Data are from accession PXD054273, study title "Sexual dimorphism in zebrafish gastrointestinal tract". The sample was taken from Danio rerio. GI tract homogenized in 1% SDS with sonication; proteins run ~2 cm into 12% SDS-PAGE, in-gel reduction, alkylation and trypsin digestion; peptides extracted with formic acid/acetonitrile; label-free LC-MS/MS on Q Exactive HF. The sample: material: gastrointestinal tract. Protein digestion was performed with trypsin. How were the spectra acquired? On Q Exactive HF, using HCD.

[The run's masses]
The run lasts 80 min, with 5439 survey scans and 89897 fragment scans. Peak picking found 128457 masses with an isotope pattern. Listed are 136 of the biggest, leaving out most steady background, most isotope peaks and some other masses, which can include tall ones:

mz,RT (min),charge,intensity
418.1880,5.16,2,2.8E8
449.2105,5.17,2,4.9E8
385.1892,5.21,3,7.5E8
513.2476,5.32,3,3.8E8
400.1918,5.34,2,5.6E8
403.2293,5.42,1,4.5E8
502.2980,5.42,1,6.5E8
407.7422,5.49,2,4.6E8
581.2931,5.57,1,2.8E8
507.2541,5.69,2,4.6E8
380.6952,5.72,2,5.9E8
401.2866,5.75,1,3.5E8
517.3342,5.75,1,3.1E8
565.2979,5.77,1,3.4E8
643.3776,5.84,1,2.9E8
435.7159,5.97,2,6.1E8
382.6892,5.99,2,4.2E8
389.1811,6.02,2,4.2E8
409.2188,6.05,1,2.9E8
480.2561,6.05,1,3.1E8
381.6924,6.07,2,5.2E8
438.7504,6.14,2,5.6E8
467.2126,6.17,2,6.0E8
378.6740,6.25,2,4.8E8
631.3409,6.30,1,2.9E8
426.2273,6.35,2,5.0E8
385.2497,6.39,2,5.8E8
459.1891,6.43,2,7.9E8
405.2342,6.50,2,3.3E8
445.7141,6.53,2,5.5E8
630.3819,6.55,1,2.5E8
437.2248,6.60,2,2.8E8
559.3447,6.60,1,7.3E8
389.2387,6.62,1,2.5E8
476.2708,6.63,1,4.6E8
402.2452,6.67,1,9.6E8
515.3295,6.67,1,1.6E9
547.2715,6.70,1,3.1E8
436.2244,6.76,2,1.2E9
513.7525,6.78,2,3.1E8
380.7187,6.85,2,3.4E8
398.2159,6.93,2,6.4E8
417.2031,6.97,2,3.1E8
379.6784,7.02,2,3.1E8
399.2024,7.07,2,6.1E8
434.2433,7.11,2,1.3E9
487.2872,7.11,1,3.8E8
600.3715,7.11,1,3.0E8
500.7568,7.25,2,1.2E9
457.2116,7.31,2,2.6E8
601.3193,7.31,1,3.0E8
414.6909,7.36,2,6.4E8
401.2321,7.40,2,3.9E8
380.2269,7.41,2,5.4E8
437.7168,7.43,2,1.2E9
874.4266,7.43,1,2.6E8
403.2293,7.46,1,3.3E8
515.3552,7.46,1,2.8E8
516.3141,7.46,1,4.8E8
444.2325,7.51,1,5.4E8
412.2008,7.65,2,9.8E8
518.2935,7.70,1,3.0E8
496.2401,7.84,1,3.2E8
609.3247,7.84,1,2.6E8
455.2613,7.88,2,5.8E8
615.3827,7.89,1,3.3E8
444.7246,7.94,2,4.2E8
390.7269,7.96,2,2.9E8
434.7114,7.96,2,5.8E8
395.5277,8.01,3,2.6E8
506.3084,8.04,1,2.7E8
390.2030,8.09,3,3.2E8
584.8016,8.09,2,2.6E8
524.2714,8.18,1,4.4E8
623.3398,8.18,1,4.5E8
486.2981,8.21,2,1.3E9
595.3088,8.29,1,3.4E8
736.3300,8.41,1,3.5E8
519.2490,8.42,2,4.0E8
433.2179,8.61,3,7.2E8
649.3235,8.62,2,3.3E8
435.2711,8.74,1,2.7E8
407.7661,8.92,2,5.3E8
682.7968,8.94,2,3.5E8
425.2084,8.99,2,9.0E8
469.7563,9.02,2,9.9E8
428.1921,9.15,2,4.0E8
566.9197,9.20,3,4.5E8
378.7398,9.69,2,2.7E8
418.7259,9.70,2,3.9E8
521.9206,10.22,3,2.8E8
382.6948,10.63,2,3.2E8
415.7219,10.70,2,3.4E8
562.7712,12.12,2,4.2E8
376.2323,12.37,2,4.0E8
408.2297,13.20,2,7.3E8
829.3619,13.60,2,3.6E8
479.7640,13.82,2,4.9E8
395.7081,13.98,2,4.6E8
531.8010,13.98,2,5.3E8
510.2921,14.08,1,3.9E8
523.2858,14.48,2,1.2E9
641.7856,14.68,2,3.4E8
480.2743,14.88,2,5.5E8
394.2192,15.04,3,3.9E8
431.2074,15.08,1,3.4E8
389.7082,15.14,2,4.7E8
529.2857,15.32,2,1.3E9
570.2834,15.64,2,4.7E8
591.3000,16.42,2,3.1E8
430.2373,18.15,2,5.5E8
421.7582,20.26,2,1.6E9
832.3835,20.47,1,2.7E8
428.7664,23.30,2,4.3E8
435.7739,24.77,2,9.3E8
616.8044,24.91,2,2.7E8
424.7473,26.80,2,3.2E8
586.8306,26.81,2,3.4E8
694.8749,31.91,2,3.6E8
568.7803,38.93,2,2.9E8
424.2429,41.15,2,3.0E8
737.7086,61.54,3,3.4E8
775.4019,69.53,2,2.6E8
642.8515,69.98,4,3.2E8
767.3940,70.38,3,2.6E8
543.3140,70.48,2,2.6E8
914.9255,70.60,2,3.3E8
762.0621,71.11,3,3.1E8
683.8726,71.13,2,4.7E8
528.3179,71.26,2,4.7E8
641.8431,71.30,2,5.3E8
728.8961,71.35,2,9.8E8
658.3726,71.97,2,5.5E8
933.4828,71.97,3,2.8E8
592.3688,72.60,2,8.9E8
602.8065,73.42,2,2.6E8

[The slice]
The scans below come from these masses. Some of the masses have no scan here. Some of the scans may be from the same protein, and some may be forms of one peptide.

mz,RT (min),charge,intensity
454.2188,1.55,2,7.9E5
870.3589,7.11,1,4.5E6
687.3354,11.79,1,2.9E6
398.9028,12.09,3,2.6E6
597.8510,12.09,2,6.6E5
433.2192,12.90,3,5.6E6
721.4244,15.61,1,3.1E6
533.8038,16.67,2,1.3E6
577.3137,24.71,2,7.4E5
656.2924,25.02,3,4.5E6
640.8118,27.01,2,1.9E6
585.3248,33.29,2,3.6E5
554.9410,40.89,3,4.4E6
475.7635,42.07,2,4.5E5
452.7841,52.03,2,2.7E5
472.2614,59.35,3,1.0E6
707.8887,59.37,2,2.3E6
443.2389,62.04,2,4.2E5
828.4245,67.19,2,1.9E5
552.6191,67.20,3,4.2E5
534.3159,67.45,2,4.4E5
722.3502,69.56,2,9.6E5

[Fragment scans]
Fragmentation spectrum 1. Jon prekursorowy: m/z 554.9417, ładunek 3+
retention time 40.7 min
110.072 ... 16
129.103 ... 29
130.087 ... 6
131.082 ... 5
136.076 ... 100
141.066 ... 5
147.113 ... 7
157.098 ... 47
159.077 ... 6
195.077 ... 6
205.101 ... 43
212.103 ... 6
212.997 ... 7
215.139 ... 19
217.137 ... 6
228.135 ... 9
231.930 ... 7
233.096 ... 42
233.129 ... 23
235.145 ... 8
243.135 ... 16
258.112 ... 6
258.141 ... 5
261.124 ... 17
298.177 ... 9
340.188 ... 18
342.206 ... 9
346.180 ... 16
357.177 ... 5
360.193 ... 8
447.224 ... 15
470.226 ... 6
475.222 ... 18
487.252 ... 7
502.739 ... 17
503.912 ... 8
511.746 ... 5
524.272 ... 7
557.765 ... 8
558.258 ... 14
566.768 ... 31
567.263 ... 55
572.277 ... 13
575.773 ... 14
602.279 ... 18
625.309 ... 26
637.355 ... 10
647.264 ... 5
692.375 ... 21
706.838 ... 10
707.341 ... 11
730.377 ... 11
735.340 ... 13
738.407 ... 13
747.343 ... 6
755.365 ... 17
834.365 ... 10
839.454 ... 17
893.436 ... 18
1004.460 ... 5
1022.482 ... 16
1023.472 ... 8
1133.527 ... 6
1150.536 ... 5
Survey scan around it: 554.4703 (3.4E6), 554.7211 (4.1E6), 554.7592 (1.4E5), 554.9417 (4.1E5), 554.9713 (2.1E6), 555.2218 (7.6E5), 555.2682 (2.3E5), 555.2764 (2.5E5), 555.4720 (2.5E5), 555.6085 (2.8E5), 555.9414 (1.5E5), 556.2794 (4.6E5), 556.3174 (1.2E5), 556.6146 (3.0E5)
Interpreted peaks: 147.113 y1 +K, 131.082 y3²⁺ +GG, 447.224 y5 +AD, 747.343 y7 +YH, 1004.460 y9 +KE, 502.739 y9²⁺, 1133.527 y10 +E, 567.263 y10²⁺, 129.103 y1-H2O, 130.087 y1-NH3, 558.258 y10-H2O²⁺, 110.072 immonium H, 136.076 immonium Y
Candidate peptides: {"LLNADEKEYHADGGK isolated at M+3": "tentative, 40%", "anything else": "tentative, 60%"}
From: Receptor protein-tyrosine kinase (egfra, Q7SZF7), if the peptide is right

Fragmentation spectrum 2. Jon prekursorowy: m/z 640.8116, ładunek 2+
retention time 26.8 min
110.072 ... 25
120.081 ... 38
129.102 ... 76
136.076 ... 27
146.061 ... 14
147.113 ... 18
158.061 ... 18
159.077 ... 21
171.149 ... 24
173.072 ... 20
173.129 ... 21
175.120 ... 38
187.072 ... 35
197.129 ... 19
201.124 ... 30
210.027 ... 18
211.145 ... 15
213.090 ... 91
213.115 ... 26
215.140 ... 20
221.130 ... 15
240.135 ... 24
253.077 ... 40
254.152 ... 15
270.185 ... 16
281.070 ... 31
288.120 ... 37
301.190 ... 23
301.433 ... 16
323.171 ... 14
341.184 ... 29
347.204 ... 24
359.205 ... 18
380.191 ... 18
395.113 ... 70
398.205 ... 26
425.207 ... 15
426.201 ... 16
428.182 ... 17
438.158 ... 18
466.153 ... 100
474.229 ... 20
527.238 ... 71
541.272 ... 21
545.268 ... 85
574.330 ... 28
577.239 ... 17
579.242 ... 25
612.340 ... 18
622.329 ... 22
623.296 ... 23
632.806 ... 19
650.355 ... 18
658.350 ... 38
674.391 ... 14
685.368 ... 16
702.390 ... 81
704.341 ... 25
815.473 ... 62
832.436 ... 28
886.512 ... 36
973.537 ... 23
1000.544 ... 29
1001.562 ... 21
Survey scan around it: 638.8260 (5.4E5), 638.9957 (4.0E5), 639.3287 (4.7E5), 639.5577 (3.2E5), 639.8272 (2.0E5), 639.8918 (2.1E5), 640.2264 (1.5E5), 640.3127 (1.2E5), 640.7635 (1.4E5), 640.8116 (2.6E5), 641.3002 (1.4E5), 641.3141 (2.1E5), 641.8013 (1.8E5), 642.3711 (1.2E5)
Interpreted peaks: 175.120 y1 +R, 347.204 y3 +TA, 574.330 y5 +QV, 702.390 y6 +Q, 815.473 y7 +L, 886.512 y8 +A, 281.070 b2 +C[Pyro-carbamidomethyl]H, 395.113 b3 +N, 466.153 b4 +A, 685.368 y6-NH3, 253.077 a2, 438.158 a4, 110.072 immonium H
Candidate peptides: {"C[Pyro-carbamidomethyl]HNALQQVTAR": "leaning, 75%", "anything else": "doubtful, 25%"}
From: glutamine--fructose-6-phosphate transaminase (isomerizing) (gfpt2, Q3S343), if the peptide is right

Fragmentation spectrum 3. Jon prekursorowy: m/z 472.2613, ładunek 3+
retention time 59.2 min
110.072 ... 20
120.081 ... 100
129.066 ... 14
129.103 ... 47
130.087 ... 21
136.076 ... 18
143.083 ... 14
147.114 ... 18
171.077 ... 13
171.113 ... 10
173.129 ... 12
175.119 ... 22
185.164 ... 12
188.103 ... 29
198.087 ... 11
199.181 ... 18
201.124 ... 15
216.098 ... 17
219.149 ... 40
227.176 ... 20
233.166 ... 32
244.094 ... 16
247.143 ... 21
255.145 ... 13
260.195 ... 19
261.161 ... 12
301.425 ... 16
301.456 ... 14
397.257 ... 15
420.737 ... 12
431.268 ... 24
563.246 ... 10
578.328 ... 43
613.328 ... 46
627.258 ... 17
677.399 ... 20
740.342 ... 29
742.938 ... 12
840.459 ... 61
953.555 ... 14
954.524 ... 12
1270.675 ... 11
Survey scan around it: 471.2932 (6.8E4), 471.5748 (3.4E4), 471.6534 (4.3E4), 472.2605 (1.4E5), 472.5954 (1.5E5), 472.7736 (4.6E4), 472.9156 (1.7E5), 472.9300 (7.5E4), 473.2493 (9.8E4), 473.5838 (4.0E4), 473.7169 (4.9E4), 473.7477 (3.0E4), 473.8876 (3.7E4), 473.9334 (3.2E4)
Interpreted peaks: 147.114 y1 +K, 260.195 y2 +L, 397.257 y3 +H, 613.328 y5 +TD, 840.459 y8 +GGL, 420.737 y8²⁺, 953.555 y9 +L, 216.098 b2 +NT, 129.103 y1-H2O, 130.087 y1-NH3, 198.087 b2-H2O, 188.103 a2, 171.113 int LG, 173.129 int TV-CO, 201.124 int TV, 219.149 int VF-CO, 233.166 int FL-CO, 247.143 int VF, 261.161 int FL, 110.072 immonium H, 120.081 immonium F
Candidate peptides: {"NTVFLGGLTDHLK": "confident, 99%"}
From: glutamine--fructose-6-phosphate transaminase (isomerizing) (gfpt2, Q3S343)

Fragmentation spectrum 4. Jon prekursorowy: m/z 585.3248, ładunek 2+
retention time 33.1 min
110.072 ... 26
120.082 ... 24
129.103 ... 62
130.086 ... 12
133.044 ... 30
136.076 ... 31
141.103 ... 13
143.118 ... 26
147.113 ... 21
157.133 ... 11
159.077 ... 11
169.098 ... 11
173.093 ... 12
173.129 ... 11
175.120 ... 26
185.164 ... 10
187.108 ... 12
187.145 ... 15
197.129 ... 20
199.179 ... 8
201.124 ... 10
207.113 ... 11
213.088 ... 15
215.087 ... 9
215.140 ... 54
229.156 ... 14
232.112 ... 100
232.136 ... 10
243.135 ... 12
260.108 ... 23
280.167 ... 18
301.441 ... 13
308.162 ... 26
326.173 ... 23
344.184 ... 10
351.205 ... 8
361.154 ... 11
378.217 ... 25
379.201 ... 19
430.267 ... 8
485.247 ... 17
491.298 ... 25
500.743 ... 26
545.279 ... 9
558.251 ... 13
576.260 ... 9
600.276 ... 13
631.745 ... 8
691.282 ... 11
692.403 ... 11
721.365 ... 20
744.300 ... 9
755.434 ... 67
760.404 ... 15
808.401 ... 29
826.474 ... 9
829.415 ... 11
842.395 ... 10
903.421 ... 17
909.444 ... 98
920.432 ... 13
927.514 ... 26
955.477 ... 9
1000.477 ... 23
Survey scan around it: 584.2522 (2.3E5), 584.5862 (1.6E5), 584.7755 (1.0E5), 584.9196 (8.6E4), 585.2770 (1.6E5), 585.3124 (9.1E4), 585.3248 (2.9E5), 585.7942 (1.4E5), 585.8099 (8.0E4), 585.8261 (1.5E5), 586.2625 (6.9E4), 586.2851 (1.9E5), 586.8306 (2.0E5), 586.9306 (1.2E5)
Interpreted peaks: 147.113 y1 +K, 430.267 y4 +SPV, 755.434 y7 +PID, 378.217 y7²⁺, 826.474 y8 +A, 927.514 y9 +T, 243.135 b2 +EI, 344.184 b3 +T, 129.103 y1-H2O, 130.086 y1-NH3, 229.156 y2-NH3, 326.173 b3-H2O, 215.140 a2
Candidate peptides: {"EITAPIDSPVK": "confident, 99%"}
From: Zgc:91849 (igsf3l, Q6DG17)

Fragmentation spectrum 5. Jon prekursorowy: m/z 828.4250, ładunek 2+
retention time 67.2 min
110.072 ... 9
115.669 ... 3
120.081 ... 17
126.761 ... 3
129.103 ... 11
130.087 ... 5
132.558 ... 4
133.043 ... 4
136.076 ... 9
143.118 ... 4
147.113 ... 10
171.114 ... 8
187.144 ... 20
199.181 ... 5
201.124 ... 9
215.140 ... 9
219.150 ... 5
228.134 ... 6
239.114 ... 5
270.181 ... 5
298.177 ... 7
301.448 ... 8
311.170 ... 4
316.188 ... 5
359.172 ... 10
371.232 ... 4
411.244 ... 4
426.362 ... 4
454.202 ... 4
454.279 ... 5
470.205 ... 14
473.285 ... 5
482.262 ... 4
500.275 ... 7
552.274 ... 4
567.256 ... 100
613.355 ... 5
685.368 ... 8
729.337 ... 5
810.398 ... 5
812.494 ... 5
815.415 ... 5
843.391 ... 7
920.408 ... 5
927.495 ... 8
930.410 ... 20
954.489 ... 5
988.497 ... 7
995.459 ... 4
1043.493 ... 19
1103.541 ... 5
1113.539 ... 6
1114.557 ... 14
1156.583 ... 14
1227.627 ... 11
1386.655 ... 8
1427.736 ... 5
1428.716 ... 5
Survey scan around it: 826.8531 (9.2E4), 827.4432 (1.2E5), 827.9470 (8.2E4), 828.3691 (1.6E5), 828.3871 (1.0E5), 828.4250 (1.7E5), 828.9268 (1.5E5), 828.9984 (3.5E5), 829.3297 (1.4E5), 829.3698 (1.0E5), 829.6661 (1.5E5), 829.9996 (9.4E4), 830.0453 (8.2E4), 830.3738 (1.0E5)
Interpreted peaks: 147.113 y1 +K, 454.279 y4 +GHL, 729.337 y6 +C[Carbamidomethyl]D, 843.391 y7 +N, 930.410 y8 +S, 1043.493 y9 +L, 1156.583 y10 +L, 1386.655 y12 +TE, 171.114 b2 +GL, 270.181 b3 +V, 371.232 b4 +T, 500.275 b5 +E, 613.355 b6 +L, 129.103 y1-H2O, 130.087 y1-NH3, 552.274 y5-NH3, 482.262 b5-H2O, 143.118 a2, 110.072 immonium H, 133.043 immonium C(cam)
Candidate peptides: {"GLVTELLSNC[Carbamidomethyl]DGHLK": "confident, 99%"}
From: Replication factor C subunit 3 (rfc3, Q8AW06)

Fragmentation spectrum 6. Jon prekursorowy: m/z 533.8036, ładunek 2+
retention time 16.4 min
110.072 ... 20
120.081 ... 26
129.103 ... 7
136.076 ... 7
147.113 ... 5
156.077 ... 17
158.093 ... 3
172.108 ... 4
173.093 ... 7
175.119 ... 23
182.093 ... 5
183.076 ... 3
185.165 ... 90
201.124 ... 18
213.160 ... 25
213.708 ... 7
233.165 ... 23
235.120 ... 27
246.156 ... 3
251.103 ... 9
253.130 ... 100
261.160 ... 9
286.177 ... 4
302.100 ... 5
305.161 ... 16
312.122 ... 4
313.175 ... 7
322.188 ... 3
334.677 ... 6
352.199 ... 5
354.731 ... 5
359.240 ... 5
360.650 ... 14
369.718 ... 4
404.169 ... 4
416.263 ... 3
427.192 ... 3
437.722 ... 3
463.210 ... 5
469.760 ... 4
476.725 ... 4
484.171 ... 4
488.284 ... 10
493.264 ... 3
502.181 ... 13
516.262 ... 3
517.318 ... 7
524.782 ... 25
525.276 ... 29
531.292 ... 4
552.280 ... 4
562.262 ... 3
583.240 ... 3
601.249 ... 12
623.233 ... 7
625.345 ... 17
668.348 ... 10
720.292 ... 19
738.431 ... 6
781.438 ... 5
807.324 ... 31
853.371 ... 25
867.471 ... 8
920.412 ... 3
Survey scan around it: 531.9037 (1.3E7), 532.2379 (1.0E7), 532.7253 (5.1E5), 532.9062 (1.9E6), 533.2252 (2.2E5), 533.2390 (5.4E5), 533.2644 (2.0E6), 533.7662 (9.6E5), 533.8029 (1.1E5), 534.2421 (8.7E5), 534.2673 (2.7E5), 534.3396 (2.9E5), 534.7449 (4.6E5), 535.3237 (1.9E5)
Interpreted peaks: 175.119 y1 +R, 246.156 y2 +A, 359.240 y3 +L, 416.263 y4 +G, 531.292 y5 +D, 668.348 y6 +H, 334.677 y6²⁺, 781.438 y7 +I, 173.093 b2 +TA, 286.177 b3 +L, 158.093 y1-NH3, 110.072 immonium H
Candidate peptides: {"TALIHDGLAR": "fairly confident, 90%"}
From: 40S ribosomal protein S12 (rps12, Q6PC90)
Likely interfering peptide: FISPC[Carbamidomethyl]GAC[Carbamidomethyl]R, 2+, precursor 534.24. Ions: 261.160 b2, 463.210 y4, 720.292 y6, 807.324 y7, 920.412 y8

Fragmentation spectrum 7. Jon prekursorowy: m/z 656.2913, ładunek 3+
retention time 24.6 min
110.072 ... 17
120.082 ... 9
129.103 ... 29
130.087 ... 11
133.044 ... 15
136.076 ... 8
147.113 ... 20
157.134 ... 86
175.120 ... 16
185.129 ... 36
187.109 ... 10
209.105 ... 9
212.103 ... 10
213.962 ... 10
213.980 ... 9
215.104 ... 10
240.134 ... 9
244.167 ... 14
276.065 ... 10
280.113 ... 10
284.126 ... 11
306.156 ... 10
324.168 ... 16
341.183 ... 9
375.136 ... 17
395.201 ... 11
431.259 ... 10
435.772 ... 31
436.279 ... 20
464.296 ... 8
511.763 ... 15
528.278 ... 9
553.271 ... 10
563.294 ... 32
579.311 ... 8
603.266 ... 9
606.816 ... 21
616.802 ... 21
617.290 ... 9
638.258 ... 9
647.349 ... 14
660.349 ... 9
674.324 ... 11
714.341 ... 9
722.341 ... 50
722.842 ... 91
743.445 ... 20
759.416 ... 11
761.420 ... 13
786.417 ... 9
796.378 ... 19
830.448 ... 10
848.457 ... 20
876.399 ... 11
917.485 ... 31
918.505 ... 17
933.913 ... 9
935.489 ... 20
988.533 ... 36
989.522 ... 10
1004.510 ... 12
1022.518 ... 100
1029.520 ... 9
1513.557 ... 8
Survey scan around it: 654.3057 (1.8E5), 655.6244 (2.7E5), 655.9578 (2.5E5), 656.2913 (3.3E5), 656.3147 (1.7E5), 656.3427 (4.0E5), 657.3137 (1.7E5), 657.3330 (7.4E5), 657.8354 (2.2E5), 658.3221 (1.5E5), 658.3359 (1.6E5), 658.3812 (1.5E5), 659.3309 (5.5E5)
Interpreted peaks: none
Candidate peptides: no peptide assigned

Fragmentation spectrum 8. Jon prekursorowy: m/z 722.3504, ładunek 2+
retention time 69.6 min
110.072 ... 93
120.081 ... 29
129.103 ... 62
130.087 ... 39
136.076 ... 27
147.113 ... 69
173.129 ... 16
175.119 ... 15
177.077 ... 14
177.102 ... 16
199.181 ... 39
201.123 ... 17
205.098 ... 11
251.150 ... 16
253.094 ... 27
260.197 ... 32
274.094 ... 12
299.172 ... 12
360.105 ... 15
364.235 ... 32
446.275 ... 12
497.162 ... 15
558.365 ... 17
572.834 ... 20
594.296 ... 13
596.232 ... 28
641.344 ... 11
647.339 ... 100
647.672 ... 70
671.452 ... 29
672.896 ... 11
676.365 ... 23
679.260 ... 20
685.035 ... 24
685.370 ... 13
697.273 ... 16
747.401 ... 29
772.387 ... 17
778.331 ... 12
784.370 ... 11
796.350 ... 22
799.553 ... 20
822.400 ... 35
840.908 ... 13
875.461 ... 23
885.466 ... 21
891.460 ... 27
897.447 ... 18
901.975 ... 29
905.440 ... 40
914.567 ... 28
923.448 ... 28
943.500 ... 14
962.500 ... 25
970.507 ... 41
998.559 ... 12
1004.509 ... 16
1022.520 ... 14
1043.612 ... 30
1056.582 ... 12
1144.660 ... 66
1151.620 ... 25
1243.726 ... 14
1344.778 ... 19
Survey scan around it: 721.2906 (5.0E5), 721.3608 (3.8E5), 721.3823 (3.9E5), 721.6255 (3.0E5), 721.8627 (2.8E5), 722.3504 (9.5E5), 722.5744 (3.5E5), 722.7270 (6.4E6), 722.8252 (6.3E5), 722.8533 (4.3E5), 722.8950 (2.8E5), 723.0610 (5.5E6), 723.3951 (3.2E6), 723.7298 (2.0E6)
Interpreted peaks: 147.113 y1 +K, 260.197 y2 +L, 891.460 y8, 962.500 y9 +A, 205.098 b2 +GF, 129.103 y1-H2O, 130.087 y1-NH3, 177.102 a2, 120.081 immonium F, 136.076 immonium Y
Candidate peptides: {"GFNYATC[Carbamidomethyl]LEGALK": "fairly confident, 90%"}
From: glutamine--fructose-6-phosphate transaminase (isomerizing) (gfpt2, Q3S343)

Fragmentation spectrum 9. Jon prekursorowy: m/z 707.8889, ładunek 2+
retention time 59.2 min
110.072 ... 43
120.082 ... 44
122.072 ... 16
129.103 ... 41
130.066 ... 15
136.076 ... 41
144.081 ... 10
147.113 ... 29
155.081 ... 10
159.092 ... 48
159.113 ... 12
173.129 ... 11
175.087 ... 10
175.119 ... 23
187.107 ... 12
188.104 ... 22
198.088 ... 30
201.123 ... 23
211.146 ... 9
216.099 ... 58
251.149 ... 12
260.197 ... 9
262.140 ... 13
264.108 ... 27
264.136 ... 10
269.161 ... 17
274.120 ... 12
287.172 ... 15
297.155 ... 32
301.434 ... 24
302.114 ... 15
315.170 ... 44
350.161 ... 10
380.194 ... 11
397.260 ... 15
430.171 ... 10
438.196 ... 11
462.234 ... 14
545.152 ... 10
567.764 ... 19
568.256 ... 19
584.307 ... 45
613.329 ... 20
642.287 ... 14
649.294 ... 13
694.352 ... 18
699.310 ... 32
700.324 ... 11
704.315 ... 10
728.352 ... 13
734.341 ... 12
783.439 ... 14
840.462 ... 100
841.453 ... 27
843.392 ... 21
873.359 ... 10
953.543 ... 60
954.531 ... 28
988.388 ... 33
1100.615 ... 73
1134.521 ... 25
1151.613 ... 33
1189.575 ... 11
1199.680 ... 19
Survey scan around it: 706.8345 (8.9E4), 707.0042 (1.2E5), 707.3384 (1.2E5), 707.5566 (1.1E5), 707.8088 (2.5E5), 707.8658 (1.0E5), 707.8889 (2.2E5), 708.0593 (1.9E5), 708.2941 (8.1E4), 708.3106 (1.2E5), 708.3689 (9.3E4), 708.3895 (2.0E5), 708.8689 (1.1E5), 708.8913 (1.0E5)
Same neutral mass as scan 3, at another charge and at about the same time. Shared peaks include scan 3's b2, y1, y2, y3, y5, y8 and y9.
Interpreted peaks: 147.113 y1 +K, 260.197 y2 +L, 397.260 y3 +H, 613.329 y5 +TD, 783.439 y7 +GL, 840.462 y8 +G, 953.543 y9 +L, 1100.615 y10 +F, 1199.680 y11 +V, 216.099 b2 +NT, 315.170 b3 +V, 462.234 b4 +F, 129.103 y1-H2O, 198.088 b2-H2O, 297.155 b3-H2O, 188.104 a2, 287.172 a3, 173.129 int TV-CO, 201.123 int TV, 251.149 int HL, 110.072 immonium H, 120.082 immonium F
Candidate peptides: {"NTVFLGGLTDHLK": "confident, 99%"}
From: glutamine--fructose-6-phosphate transaminase (isomerizing) (gfpt2, Q3S343)

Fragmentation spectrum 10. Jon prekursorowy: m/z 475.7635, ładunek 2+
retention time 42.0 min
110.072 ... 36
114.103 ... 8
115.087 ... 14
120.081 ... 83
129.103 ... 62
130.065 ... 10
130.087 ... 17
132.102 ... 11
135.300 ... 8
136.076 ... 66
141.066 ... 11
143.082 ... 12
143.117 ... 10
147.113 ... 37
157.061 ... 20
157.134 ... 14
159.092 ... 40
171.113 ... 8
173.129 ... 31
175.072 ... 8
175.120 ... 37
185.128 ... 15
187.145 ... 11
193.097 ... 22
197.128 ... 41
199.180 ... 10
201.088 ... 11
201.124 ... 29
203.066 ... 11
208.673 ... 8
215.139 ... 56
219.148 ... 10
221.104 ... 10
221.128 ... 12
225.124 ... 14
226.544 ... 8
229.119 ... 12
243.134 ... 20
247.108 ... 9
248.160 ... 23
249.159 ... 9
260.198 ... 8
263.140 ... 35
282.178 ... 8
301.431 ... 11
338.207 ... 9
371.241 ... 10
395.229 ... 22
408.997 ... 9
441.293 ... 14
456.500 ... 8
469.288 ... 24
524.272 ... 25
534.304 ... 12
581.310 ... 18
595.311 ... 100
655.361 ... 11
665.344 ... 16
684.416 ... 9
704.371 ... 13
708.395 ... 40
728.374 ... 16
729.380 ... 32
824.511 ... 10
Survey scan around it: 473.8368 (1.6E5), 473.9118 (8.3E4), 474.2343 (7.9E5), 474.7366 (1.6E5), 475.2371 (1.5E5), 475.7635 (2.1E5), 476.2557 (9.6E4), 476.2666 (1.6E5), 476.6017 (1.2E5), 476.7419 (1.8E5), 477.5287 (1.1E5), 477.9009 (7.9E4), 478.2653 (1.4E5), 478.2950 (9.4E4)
Interpreted peaks: 147.113 y1 +K, 248.160 y2 +T, 395.229 y3 +F, 524.272 y4 +E, 595.311 y5 +A, 708.395 y6 +I, 243.134 b2 +EL, 129.103 y1-H2O, 130.087 y1-NH3, 225.124 b2-H2O, 338.207 b3-H2O, 215.139 a2, 120.081 immonium F
Candidate peptides: {"ELIAEFTK": "confident, 99%"}
From: Receptor protein-tyrosine kinase (egfra, Q7SZF7)

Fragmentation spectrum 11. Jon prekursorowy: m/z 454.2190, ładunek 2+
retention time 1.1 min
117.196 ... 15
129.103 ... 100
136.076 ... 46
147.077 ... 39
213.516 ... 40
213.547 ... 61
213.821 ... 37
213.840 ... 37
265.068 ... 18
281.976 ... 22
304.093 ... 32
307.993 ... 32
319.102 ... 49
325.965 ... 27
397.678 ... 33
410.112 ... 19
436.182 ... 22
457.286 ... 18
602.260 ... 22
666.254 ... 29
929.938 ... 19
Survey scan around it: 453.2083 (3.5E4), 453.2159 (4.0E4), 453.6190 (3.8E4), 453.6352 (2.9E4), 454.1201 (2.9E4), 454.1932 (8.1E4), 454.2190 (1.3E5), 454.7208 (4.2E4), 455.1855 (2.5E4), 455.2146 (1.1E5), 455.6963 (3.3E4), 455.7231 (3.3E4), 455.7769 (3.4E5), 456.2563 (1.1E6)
Interpreted peaks: 436.182 y3 +EC[Carbamidomethyl]K, 129.103 y1-H2O
Candidate peptides: {"KGQGTEC[Carbamidomethyl]K": "doubtful, 35%", "anything else": "leaning, 65%"}
From: E3 ubiquitin/ISG15 ligase TRIM25 (ftr26, A0A8M2BAS0), if the peptide is right

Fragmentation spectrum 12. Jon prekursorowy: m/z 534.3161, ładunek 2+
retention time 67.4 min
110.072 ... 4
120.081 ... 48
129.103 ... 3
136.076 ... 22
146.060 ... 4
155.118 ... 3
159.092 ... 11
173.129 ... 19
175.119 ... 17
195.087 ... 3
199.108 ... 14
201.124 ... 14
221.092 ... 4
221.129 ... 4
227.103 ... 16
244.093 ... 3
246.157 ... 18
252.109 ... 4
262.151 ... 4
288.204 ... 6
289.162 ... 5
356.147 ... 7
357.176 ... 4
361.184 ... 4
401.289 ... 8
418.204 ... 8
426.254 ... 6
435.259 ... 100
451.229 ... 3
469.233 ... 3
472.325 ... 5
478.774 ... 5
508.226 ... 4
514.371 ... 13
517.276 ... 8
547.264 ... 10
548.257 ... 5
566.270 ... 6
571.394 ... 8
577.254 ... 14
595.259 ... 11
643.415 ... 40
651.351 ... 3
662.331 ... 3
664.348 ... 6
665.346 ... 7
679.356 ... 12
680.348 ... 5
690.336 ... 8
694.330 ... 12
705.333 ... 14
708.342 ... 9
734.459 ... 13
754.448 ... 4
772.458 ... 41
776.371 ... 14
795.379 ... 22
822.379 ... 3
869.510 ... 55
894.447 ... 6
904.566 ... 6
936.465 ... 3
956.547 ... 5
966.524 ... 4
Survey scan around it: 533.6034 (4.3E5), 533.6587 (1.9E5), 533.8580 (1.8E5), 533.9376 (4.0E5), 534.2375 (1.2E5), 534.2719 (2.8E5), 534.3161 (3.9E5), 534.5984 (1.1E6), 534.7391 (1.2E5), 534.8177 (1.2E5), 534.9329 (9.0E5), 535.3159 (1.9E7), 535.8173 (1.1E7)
Interpreted peaks: 175.119 y1 +R, 288.204 y2 +I, 401.289 y3 +L, 472.325 y4 +A, 571.394 y5 +V, 734.459 y6 +Y, 904.566 y8 +GI, 221.092 b2 +YG, 136.076 immonium Y
Candidate peptides: {"YGIYVALIR": "fairly confident, 90%"}
From: Integrin alpha-M isoform X1 (itgam.1, A0AC58GWR6)
Likely interfering peptide: GHGAGGASIVTFWDAR, 3+, precursor 534.60. Ions: 195.087 b2, 246.157 y2, 252.109 b3, 361.184 y3, 508.226 b7, 547.264 y4, 595.259 b8, 694.330 y5, 708.342 b9, 795.379 y6, 894.447 y7

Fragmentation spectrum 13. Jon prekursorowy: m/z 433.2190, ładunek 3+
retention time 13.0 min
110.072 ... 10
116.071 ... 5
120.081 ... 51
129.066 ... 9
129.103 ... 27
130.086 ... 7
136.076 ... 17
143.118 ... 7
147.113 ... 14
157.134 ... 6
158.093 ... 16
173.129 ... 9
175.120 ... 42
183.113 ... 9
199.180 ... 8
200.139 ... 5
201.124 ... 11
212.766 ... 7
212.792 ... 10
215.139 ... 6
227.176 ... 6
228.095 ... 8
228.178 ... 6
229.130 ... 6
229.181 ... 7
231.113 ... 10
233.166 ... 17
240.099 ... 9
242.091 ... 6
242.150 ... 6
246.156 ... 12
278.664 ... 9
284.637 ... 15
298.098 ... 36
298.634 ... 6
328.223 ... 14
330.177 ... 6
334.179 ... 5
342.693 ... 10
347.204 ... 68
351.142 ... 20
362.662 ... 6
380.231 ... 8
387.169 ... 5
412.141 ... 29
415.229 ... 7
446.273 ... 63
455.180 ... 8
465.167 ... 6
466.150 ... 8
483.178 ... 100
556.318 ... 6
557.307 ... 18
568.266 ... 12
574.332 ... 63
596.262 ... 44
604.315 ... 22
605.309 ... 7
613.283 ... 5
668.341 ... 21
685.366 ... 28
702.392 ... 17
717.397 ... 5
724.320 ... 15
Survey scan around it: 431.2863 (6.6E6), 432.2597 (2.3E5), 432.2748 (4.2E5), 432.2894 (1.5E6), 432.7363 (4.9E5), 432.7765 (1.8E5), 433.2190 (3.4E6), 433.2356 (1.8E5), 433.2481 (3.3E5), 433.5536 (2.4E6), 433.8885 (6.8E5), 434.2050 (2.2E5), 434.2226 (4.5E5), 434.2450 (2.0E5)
Interpreted peaks: 175.120 y1 +R, 246.156 y2 +A, 347.204 y3 +T, 446.273 y4 +V, 574.332 y5 +Q, 702.392 y6 +Q, 298.098 b2 +C[Carbamidomethyl]H, 412.141 b3 +N, 483.178 b4 +A, 242.091 b4²⁺, 596.262 b5 +L, 298.634 b5²⁺, 724.320 b6 +Q, 362.662 b6²⁺, 158.093 y1-NH3, 229.130 y2-NH3, 330.177 y3-NH3, 556.318 y5-H2O, 557.307 y5-NH3, 278.664 y5-H2O²⁺, 685.366 y6-NH3, 342.693 y6-H2O²⁺, 465.167 b4-H2O, 466.150 b4-NH3, 455.180 a4, 568.266 a5, 173.129 int VT-CO, 183.113 int VT-H2O, 201.124 int VT, 242.150 int LQ, 110.072 immonium H
Candidate peptides: {"C[Carbamidomethyl]HNALQQVTAR": "confident, 99%"}
From: glutamine--fructose-6-phosphate transaminase (isomerizing) (gfpt2, Q3S343)

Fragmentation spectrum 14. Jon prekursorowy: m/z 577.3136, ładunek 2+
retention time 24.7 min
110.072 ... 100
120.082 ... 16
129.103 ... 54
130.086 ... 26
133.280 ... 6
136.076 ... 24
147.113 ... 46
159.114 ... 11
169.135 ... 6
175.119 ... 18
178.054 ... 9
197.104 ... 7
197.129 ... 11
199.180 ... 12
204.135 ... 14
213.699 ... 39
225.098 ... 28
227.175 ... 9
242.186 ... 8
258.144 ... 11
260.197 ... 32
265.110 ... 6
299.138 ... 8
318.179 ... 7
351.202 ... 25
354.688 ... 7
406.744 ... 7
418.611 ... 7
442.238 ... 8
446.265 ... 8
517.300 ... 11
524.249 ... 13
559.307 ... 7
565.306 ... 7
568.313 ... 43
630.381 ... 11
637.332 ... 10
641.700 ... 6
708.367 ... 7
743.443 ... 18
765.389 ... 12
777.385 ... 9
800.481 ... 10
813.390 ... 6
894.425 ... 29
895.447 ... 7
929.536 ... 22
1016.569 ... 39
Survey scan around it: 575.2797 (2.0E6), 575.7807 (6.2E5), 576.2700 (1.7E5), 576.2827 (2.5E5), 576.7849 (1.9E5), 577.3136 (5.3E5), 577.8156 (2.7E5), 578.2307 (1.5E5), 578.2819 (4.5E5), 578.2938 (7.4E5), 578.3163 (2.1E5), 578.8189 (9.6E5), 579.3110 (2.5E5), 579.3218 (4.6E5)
Interpreted peaks: 147.113 y1 +K, 260.197 y2 +L, 446.265 y4 +GE, 517.300 y5 +A, 630.381 y6 +L, 800.481 y8 +GI, 929.536 y9 +E, 1016.569 y10 +S, 225.098 b2 +HS, 524.249 b5 +EGI, 637.332 b6 +L, 708.367 b7 +A, 354.688 b7²⁺, 765.389 b8 +G, 894.425 b9 +E, 129.103 y1-H2O, 130.086 y1-NH3, 242.186 y2-H2O, 197.104 a2, 568.313 precursor-H2O²⁺, 199.180 int IL-CO, 227.175 int IL, 110.072 immonium H
Candidate peptides: {"HSEGILAGELK": "confident, 99%"}
From: glutamine--fructose-6-phosphate transaminase (isomerizing) (gfpt2, Q3S343)

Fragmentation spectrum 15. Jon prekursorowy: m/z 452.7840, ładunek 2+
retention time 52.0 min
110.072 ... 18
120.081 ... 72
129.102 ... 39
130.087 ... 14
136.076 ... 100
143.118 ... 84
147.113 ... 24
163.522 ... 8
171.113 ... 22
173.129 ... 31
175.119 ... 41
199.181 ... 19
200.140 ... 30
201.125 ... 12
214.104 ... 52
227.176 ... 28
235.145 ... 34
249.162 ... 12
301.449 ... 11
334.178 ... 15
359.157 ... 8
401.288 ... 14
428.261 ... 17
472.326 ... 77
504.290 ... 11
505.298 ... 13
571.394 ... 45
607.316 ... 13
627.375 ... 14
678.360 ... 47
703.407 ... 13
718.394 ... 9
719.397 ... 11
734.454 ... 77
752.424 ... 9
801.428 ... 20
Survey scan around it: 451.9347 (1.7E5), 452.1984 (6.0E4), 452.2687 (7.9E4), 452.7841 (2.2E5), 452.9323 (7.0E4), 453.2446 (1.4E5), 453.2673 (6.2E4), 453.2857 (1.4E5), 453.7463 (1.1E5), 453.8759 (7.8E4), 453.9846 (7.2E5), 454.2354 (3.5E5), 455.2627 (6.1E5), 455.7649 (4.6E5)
Against scan 12, this peptide measures about 163.06 Da lighter. The peaks in common include scan 12's y1, y3, y4, y5 and y6.
Interpreted peaks: 175.119 y1 +R, 401.288 y3 +LI, 472.326 y4 +A, 571.394 y5 +V, 734.454 y6 +Y, 171.113 b2 +GI, 334.178 b3 +Y, 143.118 a2, 199.181 int LI-CO, 227.176 int LI, 136.076 immonium Y
Candidate peptides: {"GIYVALIR": "confident, 99%"}
From: Integrin alpha-M isoform X1 (itgam.1, A0AC58GWR6)

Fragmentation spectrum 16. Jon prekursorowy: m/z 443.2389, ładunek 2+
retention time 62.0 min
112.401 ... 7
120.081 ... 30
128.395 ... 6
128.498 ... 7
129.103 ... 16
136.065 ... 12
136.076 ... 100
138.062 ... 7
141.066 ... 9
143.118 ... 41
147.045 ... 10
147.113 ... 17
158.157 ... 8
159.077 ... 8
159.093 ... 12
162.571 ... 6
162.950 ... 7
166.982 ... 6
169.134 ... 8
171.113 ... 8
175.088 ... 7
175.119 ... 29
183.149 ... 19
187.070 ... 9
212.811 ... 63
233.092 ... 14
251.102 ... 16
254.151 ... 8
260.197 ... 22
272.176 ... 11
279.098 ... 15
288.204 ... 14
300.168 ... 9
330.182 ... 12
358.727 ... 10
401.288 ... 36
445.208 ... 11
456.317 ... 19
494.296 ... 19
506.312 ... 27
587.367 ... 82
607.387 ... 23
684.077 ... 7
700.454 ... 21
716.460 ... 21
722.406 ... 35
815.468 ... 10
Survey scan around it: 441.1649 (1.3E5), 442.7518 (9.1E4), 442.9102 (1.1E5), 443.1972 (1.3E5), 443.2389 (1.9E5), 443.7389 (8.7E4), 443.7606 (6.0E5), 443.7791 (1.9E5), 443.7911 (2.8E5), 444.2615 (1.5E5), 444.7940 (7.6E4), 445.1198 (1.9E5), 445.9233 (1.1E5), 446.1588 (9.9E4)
Interpreted peaks: 147.113 y1 +K, 260.197 y2 +L, 494.296 y4 +SF, 607.387 y5 +L, 722.406 y6 +D, 279.098 b2 +YD, 129.103 y1-H2O, 251.102 a2, 120.081 immonium F, 136.076 immonium Y
Candidate peptides: {"YDLSFLK": "fairly confident, 90%"}
From: Receptor protein-tyrosine kinase (egfra, Q7SZF7)

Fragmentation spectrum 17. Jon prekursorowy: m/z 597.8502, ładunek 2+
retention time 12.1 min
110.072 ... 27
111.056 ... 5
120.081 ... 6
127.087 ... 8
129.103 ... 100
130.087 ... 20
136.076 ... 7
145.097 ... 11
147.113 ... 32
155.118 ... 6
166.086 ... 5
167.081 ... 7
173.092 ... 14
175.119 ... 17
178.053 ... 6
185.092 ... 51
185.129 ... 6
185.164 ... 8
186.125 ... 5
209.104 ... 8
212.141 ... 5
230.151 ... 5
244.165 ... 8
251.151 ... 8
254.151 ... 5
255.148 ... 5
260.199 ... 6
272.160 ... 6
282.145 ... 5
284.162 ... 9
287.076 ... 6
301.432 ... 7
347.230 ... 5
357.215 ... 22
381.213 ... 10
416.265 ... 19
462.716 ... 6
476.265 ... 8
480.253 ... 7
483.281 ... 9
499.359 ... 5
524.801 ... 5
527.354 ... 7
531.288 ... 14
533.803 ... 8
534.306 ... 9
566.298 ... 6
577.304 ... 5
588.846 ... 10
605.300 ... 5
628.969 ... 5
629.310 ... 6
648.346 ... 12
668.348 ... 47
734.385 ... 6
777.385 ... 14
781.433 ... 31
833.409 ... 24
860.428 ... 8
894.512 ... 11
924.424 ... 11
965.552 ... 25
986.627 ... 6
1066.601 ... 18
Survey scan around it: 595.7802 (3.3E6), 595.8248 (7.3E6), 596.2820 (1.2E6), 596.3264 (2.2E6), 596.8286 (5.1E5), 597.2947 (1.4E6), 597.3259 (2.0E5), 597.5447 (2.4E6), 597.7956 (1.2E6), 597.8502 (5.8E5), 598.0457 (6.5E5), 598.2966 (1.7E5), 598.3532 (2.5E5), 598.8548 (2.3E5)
Against scan 6, this peptide measures about 128.09 Da heavier. The peaks in common include scan 6's y1, y4, y5, y6 and y7.
Interpreted peaks: 175.119 y1 +R, 416.265 y4 +GLA, 531.288 y5 +D, 668.348 y6 +H, 781.433 y7 +I, 894.512 y8 +L, 965.552 y9 +A, 483.281 y9²⁺, 1066.601 y10 +T, 533.803 y10²⁺, 230.151 b2 +KT, 527.354 b5 +ALI, 524.801 y10-H2O²⁺, 212.141 b2-H2O, 284.162 b3-NH3, 381.213 b7-H2O²⁺, 499.359 a5, 588.846 precursor-H2O²⁺, 110.072 immonium H, 534.306 y10²⁺ 13C
Candidate peptides: {"KTALIHDGLAR": "confident, 99%"}
From: 40S ribosomal protein S12 (rps12, Q6PC90)

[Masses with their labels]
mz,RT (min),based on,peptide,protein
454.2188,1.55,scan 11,KGQGTEC[Carbamidomethyl]K (only a guess),"ftr26, if the peptide is right"
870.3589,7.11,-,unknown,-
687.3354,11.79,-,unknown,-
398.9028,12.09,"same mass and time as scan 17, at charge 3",KTALIHDGLAR,rps12
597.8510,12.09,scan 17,KTALIHDGLAR,rps12
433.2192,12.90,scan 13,C[Carbamidomethyl]HNALQQVTAR,gfpt2
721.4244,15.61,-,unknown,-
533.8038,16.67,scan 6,TALIHDGLAR,rps12
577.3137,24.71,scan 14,HSEGILAGELK,gfpt2
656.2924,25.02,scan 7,unknown,-
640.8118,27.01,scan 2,C[Pyro-carbamidomethyl]HNALQQVTAR (uncertain),"gfpt2, if the peptide is right"
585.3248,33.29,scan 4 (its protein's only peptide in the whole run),EITAPIDSPVK,igsf3l (rests on one peptide)
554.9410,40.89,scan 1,LLNADEKEYHADGGK isolated at M+3 (only a guess),"egfra, if the peptide is right"
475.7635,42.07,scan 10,ELIAEFTK,egfra
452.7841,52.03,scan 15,GIYVALIR,itgam.1
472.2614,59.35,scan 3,NTVFLGGLTDHLK,gfpt2
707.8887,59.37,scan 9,NTVFLGGLTDHLK,gfpt2
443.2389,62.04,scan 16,YDLSFLK,egfra
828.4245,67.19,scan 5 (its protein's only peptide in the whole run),GLVTELLSNC[Carbamidomethyl]DGHLK,rfc3 (rests on one peptide)
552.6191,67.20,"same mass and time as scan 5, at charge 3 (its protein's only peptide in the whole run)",GLVTELLSNC[Carbamidomethyl]DGHLK,rfc3 (rests on one peptide)
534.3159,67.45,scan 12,YGIYVALIR,itgam.1
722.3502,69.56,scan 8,GFNYATC[Carbamidomethyl]LEGALK,gfpt2

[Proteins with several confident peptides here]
- Scans 3, 8, 9, 13 and 14: 4 peptides of glutamine--fructose-6-phosphate transaminase (isomerizing) (gfpt2, Q3S343). These scans cover residues 349-361, 546-558, 566-576 and 602-612 of its 681 residues. Scan 2 may belong here too.
- Scans 6 and 17: 2 peptides of 40S ribosomal protein S12 (rps12, Q6PC90). These scans cover residues 23-33 of its 132 residues.
- Scans 10 and 16: 2 peptides of Receptor protein-tyrosine kinase (egfra, Q7SZF7). These scans cover residues 71-77 and 962-969 of its 1191 residues. Scan 1 may belong here too.
- Scans 12 and 15: 2 peptides of Integrin alpha-M isoform X1 (itgam.1, A0AC58GWR6). These scans cover residues 909-917 of its 1136 residues.